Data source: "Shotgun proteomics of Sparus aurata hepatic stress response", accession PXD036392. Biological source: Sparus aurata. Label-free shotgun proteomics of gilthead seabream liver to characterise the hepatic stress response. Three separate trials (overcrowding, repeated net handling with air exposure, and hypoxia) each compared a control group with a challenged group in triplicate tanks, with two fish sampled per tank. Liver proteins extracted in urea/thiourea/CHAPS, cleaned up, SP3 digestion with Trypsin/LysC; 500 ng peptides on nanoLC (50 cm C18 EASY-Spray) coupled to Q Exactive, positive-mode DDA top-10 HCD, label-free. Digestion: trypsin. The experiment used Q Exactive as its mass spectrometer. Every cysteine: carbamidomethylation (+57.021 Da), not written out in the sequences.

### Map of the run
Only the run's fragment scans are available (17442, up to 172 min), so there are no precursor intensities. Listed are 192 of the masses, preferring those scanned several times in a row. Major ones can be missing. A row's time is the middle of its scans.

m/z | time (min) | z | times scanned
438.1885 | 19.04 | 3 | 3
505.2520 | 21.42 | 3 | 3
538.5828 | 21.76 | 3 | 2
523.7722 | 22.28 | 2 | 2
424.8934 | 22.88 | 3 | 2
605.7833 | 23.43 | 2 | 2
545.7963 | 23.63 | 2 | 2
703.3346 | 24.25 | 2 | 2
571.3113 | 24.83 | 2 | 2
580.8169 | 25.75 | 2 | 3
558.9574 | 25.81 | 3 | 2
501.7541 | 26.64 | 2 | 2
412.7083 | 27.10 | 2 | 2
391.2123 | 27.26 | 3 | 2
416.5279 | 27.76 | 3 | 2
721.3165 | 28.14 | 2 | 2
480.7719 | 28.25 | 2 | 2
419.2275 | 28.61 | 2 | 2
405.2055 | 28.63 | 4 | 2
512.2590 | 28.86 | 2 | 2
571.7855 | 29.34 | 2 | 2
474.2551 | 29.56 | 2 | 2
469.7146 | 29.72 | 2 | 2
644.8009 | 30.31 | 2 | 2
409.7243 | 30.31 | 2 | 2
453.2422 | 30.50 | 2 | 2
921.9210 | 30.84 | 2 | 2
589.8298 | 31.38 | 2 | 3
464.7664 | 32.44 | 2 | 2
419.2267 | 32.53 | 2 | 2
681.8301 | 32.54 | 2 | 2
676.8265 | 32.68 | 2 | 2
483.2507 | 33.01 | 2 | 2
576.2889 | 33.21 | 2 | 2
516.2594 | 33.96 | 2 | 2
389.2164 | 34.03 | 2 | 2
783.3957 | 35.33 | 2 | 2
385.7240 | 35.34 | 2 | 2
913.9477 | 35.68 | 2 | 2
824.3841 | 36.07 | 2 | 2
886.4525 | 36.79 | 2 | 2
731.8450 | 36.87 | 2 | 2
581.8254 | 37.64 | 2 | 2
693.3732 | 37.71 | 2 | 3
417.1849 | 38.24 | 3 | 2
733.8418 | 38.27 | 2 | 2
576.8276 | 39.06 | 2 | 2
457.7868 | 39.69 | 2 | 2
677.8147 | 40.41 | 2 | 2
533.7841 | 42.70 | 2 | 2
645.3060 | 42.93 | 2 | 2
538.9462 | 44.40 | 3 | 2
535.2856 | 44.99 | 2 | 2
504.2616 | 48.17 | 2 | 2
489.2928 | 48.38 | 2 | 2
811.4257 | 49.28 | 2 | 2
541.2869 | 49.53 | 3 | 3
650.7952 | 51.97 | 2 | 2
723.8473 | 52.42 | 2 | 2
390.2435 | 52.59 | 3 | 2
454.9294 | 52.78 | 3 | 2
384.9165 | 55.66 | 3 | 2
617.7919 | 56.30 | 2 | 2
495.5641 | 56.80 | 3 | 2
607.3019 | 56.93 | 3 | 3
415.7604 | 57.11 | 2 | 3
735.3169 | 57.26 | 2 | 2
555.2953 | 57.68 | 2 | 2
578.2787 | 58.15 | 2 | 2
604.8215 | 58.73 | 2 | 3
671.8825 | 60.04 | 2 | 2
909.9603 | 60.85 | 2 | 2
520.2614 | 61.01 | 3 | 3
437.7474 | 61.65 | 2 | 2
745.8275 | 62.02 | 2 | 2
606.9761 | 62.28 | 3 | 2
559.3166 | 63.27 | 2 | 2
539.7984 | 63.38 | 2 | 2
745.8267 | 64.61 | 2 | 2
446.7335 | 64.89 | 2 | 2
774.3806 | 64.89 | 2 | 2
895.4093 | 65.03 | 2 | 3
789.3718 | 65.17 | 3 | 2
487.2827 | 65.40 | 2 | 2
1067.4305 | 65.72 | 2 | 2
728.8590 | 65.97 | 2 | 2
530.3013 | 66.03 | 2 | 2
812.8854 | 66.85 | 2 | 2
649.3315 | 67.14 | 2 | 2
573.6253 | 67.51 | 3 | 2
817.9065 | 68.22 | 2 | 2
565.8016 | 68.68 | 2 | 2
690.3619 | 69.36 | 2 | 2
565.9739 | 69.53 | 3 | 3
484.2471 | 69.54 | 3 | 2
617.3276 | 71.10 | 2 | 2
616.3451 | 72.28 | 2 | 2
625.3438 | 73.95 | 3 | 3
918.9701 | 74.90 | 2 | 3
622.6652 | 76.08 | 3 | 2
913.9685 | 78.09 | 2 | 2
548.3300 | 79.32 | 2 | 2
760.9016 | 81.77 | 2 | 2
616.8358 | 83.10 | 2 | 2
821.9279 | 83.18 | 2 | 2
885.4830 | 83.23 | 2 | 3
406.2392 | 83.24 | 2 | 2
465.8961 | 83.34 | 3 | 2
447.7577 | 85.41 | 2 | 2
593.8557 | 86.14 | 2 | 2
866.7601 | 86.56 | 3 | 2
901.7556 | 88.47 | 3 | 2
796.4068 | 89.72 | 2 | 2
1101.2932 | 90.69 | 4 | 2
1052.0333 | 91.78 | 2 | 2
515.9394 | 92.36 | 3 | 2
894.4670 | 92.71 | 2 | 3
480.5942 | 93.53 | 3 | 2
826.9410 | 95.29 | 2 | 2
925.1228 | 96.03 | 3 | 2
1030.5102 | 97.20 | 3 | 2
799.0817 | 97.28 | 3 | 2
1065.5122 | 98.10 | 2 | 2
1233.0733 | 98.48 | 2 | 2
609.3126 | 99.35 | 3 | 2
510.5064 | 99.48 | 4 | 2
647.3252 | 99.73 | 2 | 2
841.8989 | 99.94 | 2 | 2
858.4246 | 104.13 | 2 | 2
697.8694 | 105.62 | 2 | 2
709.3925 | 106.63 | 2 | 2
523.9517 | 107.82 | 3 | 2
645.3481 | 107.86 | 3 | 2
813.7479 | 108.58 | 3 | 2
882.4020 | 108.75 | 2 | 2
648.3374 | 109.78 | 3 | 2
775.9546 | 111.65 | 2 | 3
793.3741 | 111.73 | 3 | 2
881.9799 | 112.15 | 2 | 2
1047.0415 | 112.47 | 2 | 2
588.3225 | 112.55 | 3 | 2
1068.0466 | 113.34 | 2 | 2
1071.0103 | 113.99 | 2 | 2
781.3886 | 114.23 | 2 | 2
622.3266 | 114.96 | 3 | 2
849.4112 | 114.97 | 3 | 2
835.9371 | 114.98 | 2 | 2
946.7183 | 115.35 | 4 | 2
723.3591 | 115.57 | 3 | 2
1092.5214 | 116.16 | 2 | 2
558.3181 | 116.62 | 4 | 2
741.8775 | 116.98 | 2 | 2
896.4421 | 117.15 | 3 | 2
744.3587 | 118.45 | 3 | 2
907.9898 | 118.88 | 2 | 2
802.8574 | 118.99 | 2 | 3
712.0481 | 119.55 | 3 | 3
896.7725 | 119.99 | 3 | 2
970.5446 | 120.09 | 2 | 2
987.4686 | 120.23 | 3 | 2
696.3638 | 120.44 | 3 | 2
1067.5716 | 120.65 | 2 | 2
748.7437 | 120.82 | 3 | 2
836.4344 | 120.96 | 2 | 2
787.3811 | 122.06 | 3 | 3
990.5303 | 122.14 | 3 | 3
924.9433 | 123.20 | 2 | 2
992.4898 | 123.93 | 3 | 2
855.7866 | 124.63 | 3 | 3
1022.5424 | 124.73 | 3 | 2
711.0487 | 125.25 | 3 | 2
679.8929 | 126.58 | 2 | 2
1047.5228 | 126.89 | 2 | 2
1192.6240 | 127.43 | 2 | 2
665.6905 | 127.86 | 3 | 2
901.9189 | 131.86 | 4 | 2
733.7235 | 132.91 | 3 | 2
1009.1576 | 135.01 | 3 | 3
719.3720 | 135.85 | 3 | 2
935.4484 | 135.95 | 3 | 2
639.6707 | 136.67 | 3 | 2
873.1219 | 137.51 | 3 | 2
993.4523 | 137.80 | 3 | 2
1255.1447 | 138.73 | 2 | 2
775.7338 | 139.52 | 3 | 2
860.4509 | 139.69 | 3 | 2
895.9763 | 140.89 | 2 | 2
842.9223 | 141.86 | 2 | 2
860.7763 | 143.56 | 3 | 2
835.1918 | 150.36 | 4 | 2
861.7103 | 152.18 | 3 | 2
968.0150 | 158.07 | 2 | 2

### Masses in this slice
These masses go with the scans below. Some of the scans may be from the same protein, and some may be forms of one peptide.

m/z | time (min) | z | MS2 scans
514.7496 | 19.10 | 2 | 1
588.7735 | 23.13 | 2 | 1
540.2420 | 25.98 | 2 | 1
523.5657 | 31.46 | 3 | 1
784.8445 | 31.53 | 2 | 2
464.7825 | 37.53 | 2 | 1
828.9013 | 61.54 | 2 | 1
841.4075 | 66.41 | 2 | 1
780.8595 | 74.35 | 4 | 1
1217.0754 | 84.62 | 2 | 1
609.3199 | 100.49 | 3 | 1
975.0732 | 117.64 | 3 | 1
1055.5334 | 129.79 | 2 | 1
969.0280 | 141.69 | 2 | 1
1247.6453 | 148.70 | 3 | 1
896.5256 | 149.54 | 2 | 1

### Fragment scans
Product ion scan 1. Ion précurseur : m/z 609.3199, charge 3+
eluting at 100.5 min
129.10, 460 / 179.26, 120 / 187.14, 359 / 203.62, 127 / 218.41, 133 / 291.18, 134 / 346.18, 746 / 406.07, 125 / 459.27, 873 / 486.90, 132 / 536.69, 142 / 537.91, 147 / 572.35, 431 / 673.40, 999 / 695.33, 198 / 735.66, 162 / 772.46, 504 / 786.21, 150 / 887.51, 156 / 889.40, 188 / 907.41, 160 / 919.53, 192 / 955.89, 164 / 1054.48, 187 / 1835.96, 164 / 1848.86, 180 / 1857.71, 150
Peptide call: KFGTDEQTFVTILGNR
Reliability: very likely
Not ruled out: none
From: Annexin (ANXA5, A0A671YXJ0)
Assigned peaks: 346.18 (y3); 459.27 (y4); 572.35 (y5); 673.40 (y6); 772.46 (y7); 889.40 (b8-H2O); 907.41 (b8); 919.53 (y8); 1054.48 (b9)

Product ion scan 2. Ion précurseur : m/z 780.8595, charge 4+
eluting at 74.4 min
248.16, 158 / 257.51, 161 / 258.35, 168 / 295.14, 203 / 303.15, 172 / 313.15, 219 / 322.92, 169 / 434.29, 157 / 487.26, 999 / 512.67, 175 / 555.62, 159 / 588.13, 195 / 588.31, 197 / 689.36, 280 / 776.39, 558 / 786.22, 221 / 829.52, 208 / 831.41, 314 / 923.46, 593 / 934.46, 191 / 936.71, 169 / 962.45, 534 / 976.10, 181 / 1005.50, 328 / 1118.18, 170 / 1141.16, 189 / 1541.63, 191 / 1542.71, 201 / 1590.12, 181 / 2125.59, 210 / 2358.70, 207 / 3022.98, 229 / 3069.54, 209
Peptide call: VAIHDSAHMPQDYSTTPGGTMFSTTPGGTR
Reliability: toss-up
Not ruled out: none
From: Eukaryotic translation initiation factor 4E binding protein 1 (LOC115592884, A0A671XAN8), if the peptide is right
Assigned peaks: 313.15 (internal TPGG); 487.26 (y5); 588.31 (y6); 689.36 (y7); 776.39 (y8); 831.41 (b8); 923.46 (y9); 962.45 (b9)

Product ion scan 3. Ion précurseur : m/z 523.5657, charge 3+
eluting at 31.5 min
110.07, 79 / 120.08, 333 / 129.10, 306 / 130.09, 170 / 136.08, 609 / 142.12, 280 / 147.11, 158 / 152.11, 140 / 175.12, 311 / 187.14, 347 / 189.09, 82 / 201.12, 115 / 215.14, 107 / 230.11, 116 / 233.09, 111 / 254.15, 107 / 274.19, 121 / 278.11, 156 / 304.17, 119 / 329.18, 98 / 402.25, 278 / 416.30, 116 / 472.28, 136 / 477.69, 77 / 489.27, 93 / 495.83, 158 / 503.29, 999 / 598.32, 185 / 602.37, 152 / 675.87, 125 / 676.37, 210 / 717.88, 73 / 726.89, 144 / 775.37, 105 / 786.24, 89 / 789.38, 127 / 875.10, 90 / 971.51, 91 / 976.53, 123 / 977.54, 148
Peptide call: YNSEDEDNVTQVR
Reliability: near certain
Not ruled out: none
From: Catalase (CAT, M9P0A8)
Assigned peaks: 136.08 (immonium Y); 175.12 (y1); 274.19 (y2); 278.11 (b2); 329.18 (internal VTQ); 402.25 (y3); 503.29 (y4); 602.37 (y5)

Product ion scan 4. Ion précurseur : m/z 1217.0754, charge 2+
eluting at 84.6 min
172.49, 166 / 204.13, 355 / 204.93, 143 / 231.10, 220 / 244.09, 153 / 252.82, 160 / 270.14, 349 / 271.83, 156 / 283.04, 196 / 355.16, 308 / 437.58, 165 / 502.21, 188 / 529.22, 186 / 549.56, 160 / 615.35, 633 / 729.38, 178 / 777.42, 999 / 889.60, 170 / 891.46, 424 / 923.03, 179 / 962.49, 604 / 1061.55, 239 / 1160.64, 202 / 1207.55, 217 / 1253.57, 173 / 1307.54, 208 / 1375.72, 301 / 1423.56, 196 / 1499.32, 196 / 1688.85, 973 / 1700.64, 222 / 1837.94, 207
Peptide call: AAETEDQPTDSQVVANPEQYIK
Reliability: very likely
Not ruled out: none
From: Eukaryotic translation initiation factor 4E family member 1c (eif4e1c, A0A671YPX2)
Assigned peaks: 231.10 (internal ET); 244.09 (internal DQ); 355.16 (b4-H2O); 502.21 (b5); 529.22 (internal PTDSQ); 777.42 (y6); 891.46 (y7); 962.49 (y8); 1061.55 (y9); 1160.64 (y10); 1375.72 (y12); 1688.85 (y15)

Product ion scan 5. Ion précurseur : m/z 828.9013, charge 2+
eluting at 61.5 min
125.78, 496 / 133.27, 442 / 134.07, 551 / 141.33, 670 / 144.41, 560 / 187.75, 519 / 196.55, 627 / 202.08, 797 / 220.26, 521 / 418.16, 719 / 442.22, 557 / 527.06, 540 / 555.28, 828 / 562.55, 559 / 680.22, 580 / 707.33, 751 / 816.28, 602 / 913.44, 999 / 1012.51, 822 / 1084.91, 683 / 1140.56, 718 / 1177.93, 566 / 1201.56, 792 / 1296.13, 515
Peptide call: SNTDVQVQMVSYSAK
Reliability: very likely
Not ruled out: none
From: AB hydrolase-1 domain-containing protein (A0A671WL38)
Assigned peaks: 202.08 (b2); 418.16 (b4); 555.28 (y5); 913.44 (y8); 1012.51 (y9); 1140.56 (y10)

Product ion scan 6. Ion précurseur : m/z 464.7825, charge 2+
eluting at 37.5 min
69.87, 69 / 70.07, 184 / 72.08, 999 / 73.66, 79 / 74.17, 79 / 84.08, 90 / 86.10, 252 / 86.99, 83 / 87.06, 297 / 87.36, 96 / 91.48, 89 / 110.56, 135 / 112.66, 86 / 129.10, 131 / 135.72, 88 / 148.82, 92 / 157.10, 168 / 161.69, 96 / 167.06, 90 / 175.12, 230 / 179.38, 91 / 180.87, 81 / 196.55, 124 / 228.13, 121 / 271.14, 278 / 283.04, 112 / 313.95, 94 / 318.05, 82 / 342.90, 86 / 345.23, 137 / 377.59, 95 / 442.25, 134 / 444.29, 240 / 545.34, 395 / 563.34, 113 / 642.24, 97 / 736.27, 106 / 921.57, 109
Peptide call: VGNLTVVAR
Reliability: near certain
Not ruled out: none
From: Aspartate aminotransferase (GOT1, A0A671W439)
Assigned peaks: 72.08 (immonium V); 86.10 (immonium L/I); 87.06 (immonium N); 129.10 (a2); 157.10 (b2); 175.12 (y1); 228.13 (internal NL); 271.14 (b3); 345.23 (y3); 444.29 (y4); 545.34 (y5)

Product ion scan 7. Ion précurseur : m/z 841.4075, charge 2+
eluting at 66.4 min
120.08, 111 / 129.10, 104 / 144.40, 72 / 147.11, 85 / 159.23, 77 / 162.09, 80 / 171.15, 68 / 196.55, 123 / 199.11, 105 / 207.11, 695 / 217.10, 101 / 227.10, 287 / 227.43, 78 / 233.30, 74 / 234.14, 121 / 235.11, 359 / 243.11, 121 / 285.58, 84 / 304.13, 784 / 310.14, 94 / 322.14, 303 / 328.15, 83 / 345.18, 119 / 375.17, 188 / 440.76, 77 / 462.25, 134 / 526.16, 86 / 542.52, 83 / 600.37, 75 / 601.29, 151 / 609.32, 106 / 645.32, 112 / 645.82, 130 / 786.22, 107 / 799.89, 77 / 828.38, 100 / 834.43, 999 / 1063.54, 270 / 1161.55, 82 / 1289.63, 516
Peptide call: SFSAPETQPQFVESK
Reliability: near certain
Not ruled out: none
From: Catalase (CAT, M9P0A8)
Assigned peaks: 120.08 (immonium F); 129.10 (y1-H2O); 147.11 (y1); 199.11 (internal PE-CO); 207.11 (a2); 217.10 (b2-H2O); 227.10 (internal PE); 234.14 (y2); 235.11 (b2); 304.13 (b3-H2O); 310.14 (internal PET-H2O); 322.14 (b3); 328.15 (internal PET); 345.18 (y3-H2O); 375.17 (b4-H2O); 462.25 (y4); 601.29 (internal PQFVE); 609.32 (y5); 645.32 (y11++); 645.82 (y11++ isotope); 834.43 (y7); 1063.54 (y9); 1289.63 (y11)

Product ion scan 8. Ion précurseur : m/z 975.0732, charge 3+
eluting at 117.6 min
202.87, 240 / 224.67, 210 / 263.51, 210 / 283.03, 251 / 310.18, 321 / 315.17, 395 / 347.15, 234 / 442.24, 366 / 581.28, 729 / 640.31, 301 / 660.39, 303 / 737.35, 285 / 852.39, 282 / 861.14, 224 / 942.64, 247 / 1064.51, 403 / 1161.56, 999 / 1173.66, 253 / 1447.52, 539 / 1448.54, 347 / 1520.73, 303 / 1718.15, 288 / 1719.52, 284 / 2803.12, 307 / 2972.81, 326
Peptide call: KPDDWDEEMDGEWEPPMVTNPDYK
Reliability: toss-up
Not ruled out: none
From: Calreticulin (CALR, A0A671VE88), if the peptide is right
Assigned peaks: 310.18 (y2); 315.17 (internal VTN); 581.28 (y10++); 640.31 (internal PPMVTN); 737.35 (y6); 1064.51 (y9); 1161.56 (y10); 1447.52 (b12)

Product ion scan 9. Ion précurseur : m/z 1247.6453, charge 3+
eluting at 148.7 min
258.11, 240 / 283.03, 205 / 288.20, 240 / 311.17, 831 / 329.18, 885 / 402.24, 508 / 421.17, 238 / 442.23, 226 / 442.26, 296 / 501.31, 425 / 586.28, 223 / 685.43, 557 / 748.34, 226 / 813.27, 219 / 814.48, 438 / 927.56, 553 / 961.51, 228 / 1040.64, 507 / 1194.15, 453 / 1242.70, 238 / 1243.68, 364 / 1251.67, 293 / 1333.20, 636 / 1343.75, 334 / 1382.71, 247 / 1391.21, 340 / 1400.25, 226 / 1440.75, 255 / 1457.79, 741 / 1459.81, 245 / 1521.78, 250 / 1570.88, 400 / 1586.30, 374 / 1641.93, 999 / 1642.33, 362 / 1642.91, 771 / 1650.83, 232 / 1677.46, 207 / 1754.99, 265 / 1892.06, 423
Peptide call: ISQIQEYVDYN(+0.98)GGPGVQHIALNTSDIIEAIVNLR
Reliability: near certain
Not ruled out: none
From: 4-hydroxyphenylpyruvate dioxygenase (hpda, A0A671TRB6)
Assigned peaks: 258.11 (internal QE); 288.20 (y2); 311.17 (b3-H2O); 329.18 (b3); 402.24 (y3); 421.17 (internal QEY); 442.26 (b4); 501.31 (y4); 685.43 (y6); 814.48 (y7); 927.56 (y8); 961.51 (b8); 1040.64 (y9); 1194.15 (y23++); 1242.70 (y11); 1251.67 (y24++); 1333.20 (y25++); 1343.75 (y12); 1440.75 (y13-NH3); 1457.79 (y13); 1521.78 (y28++); 1570.88 (y14); 1586.30 (y29++); 1641.93 (y15); 1754.99 (y16); 1892.06 (y17)

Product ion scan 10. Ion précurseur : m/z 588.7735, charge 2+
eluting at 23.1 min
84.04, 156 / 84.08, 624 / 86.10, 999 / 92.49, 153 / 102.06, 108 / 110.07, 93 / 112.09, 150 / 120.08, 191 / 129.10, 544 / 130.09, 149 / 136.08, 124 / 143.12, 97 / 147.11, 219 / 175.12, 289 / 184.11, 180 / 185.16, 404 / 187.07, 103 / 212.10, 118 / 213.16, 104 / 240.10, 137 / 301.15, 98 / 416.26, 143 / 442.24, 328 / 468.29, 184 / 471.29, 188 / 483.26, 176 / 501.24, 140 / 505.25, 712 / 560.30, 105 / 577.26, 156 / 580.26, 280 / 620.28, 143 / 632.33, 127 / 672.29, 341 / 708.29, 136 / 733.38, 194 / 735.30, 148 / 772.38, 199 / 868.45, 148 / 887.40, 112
Peptide call: RVADDDWGSR
Reliability: very likely
Not ruled out: none
From: Eukaryotic translation initiation factor 3 subunit A (EIF3A, A0A671XTV4)
Assigned peaks: 112.09 (immonium R-NH3); 175.12 (y1); 442.24 (b4); 505.25 (y4); 580.26 (precursor-NH3++); 620.28 (y5); 672.29 (b6); 735.30 (y6)

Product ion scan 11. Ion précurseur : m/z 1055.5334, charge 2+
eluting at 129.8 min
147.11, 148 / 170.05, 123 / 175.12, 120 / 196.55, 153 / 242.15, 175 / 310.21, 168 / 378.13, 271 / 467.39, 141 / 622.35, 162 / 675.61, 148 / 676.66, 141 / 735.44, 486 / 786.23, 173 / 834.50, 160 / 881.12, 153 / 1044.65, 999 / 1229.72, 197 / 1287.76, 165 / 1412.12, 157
Peptide call: FDDFNNQGQPLVIQFTVK
Reliability: very likely
Not ruled out: none
From: Calreticulin (CALR, A0A671VE88)
Assigned peaks: 147.11 (y1); 242.15 (internal IQ); 310.21 (internal PLV); 378.13 (b3); 622.35 (y5); 735.44 (y6); 834.50 (y7); 1044.65 (y9); 1229.72 (y11)

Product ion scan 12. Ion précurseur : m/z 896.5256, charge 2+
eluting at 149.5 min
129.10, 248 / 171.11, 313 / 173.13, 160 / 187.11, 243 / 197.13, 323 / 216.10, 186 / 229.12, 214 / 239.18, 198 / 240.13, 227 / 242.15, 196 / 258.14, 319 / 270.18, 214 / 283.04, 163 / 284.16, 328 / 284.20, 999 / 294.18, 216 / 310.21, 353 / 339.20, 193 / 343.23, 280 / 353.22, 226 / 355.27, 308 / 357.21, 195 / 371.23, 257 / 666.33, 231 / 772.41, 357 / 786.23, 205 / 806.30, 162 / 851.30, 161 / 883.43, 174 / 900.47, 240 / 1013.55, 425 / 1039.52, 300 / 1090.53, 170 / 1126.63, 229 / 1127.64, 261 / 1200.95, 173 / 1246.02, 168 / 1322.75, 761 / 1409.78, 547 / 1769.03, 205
Peptide call: LGLVSPVILQSMFIFK
Reliability: near certain
Not ruled out: none
From: Phytanoyl-CoA dioxygenase domain-containing protein 1 (PHYHD1, A0A671W6S3)
Assigned peaks: 129.10 (y1-H2O); 171.11 (b2); 270.18 (internal GLV); 284.16 (internal VSP); 284.20 (b3); 294.18 (y2); 310.21 (internal PVI); 357.21 (internal GLVS); 772.41 (y6); 883.43 (y7-NH3); 900.47 (y7); 1013.55 (y8); 1126.63 (y9); 1127.64 (y9 isotope); 1322.75 (y11); 1409.78 (y12)

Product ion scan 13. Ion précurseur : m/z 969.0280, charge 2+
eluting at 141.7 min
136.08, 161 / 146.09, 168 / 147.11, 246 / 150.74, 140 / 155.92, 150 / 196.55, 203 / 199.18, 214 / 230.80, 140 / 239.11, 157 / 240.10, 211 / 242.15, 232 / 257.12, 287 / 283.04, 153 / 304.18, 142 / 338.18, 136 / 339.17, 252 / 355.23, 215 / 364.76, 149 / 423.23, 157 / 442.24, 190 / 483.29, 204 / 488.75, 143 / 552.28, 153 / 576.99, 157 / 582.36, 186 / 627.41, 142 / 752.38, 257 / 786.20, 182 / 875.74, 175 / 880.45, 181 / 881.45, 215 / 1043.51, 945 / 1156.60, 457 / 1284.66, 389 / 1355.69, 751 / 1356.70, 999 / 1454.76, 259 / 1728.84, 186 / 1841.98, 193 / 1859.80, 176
Peptide call: LLQQVAQIYQSIEFTR
Reliability: near certain
Not ruled out: none
From: Eukaryotic translation initiation factor 3 subunit A (EIF3A, A0A671XTV4)
Assigned peaks: 136.08 (immonium Y); 199.18 (a2); 242.15 (internal LQ); 257.12 (internal QQ); 355.23 (b3); 423.23 (y3); 483.29 (b4); 552.28 (y4); 582.36 (b5); 752.38 (y6); 880.45 (y7); 1043.51 (y8); 1156.60 (y9); 1284.66 (y10); 1355.69 (y11); 1356.70 (y11 isotope); 1454.76 (y12)

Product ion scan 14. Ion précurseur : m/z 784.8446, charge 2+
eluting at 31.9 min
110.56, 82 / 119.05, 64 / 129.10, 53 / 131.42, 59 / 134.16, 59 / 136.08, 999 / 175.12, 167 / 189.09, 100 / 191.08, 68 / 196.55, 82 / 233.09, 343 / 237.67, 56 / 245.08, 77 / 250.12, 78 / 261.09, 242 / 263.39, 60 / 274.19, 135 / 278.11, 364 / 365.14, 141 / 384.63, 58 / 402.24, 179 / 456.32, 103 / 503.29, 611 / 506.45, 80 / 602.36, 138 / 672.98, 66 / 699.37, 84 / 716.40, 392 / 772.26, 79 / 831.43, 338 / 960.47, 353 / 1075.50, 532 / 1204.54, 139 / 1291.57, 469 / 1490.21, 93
Same neutral mass as scan 3, in a different charge state and at about the same time. The peaks in common include that scan's b2, y1, y2, y3, y4 and y5.
Peptide call: YNSEDEDNVTQVR
Reliability: near certain
Not ruled out: none
From: Catalase (CAT, M9P0A8)
Assigned peaks: 136.08 (immonium Y); 175.12 (y1); 245.08 (internal ED); 250.12 (a2); 261.09 (b2-NH3); 274.19 (y2); 278.11 (b2); 365.14 (b3); 402.24 (y3); 503.29 (y4); 602.36 (y5); 699.37 (y6-NH3); 716.40 (y6); 831.43 (y7); 960.47 (y8); 1075.50 (y9); 1204.54 (y10); 1291.57 (y11)

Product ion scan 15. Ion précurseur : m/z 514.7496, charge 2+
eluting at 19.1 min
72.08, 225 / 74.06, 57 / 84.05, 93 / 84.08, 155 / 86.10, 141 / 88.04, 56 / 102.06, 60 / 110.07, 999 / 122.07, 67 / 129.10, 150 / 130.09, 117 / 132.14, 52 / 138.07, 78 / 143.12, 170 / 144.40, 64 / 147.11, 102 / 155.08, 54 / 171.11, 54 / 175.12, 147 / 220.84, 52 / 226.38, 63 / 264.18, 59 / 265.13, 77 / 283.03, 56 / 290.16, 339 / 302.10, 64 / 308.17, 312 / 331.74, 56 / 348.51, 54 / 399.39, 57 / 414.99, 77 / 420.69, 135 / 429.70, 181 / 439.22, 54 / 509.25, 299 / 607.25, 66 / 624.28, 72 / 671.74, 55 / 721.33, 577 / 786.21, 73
Peptide call: AVHPDYGNR
Reliability: near certain
Not ruled out: none
From: Catalase (CAT, M9P0A8)
Assigned peaks: 72.08 (immonium V); 88.04 (immonium D); 110.07 (immonium H); 143.12 (a2); 171.11 (b2); 175.12 (y1); 290.16 (b3-H2O); 308.17 (b3); 420.69 (y7-H2O++); 429.70 (y7++); 509.25 (y4); 607.25 (y5-NH3); 624.28 (y5); 721.33 (y6)

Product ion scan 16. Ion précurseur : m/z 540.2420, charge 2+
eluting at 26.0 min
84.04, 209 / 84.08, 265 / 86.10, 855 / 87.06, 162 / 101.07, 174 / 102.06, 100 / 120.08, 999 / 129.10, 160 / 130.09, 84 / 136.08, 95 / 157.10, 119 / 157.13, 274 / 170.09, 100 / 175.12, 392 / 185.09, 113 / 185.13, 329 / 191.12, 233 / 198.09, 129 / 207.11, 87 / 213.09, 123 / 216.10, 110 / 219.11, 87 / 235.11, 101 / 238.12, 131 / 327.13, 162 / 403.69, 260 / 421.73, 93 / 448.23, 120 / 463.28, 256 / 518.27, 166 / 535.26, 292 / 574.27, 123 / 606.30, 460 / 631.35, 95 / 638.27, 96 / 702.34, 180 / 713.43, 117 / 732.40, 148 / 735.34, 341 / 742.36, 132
Peptide call: GGTEEASSWR
Reliability: near certain
Not ruled out: none
From: Eukaryotic translation initiation factor 3 subunit A (EIF3A, A0A671XTV4)
Assigned peaks: 84.04 (immonium E-H2O); 87.06 (a2); 102.06 (immonium E); 175.12 (y1); 198.09 (b3-H2O); 216.10 (b3); 327.13 (b4-H2O); 448.23 (y3); 535.26 (y4); 606.30 (y5); 735.34 (y6)

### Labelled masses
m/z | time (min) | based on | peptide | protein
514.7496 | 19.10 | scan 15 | AVHPDYGNR | CAT
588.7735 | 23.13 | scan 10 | RVADDDWGSR | EIF3A
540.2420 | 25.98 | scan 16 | GGTEEASSWR | EIF3A
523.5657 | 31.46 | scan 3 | YNSEDEDNVTQVR | CAT
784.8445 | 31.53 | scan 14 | YNSEDEDNVTQVR | CAT
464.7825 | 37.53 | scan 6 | VGNLTVVAR | GOT1
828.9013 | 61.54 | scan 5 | SNTDVQVQMVSYSAK | AB hydrolase-1 domain-containing protein (A0A671WL38)
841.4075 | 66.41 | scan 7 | SFSAPETQPQFVESK | CAT
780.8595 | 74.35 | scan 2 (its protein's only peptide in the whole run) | VAIHDSAHMPQDYSTTPGGTMFSTTPGGTR (uncertain) | Eukaryotic translation initiation factor 4E binding protein 1 (A0A671XAN8), if the peptide is right (rests on one peptide)
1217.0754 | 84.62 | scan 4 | AAETEDQPTDSQVVANPEQYIK | eif4e1c
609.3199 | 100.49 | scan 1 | KFGTDEQTFVTILGNR | ANXA5
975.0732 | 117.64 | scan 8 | KPDDWDEEMDGEWEPPMVTNPDYK (uncertain) | CALR, if the peptide is right
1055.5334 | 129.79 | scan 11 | FDDFNNQGQPLVIQFTVK | CALR
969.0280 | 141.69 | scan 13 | LLQQVAQIYQSIEFTR | EIF3A
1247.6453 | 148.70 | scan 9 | ISQIQEYVDYN(+0.98)GGPGVQHIALNTSDIIEAIVNLR | hpda
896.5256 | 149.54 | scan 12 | LGLVSPVILQSMFIFK | PHYHD1

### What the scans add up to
- Scans 3, 7, 14 and 15: 3 peptides of Catalase (CAT, M9P0A8). These scans cover residues 408-422, 432-444 and 484-492 of its 529 residues.
- Scans 10, 13 and 16: 3 peptides of Eukaryotic translation initiation factor 3 subunit A (EIF3A, A0A671XTV4). These scans cover residues 439-454, 1024-1033 and 1126-1135 of its 1231 residues.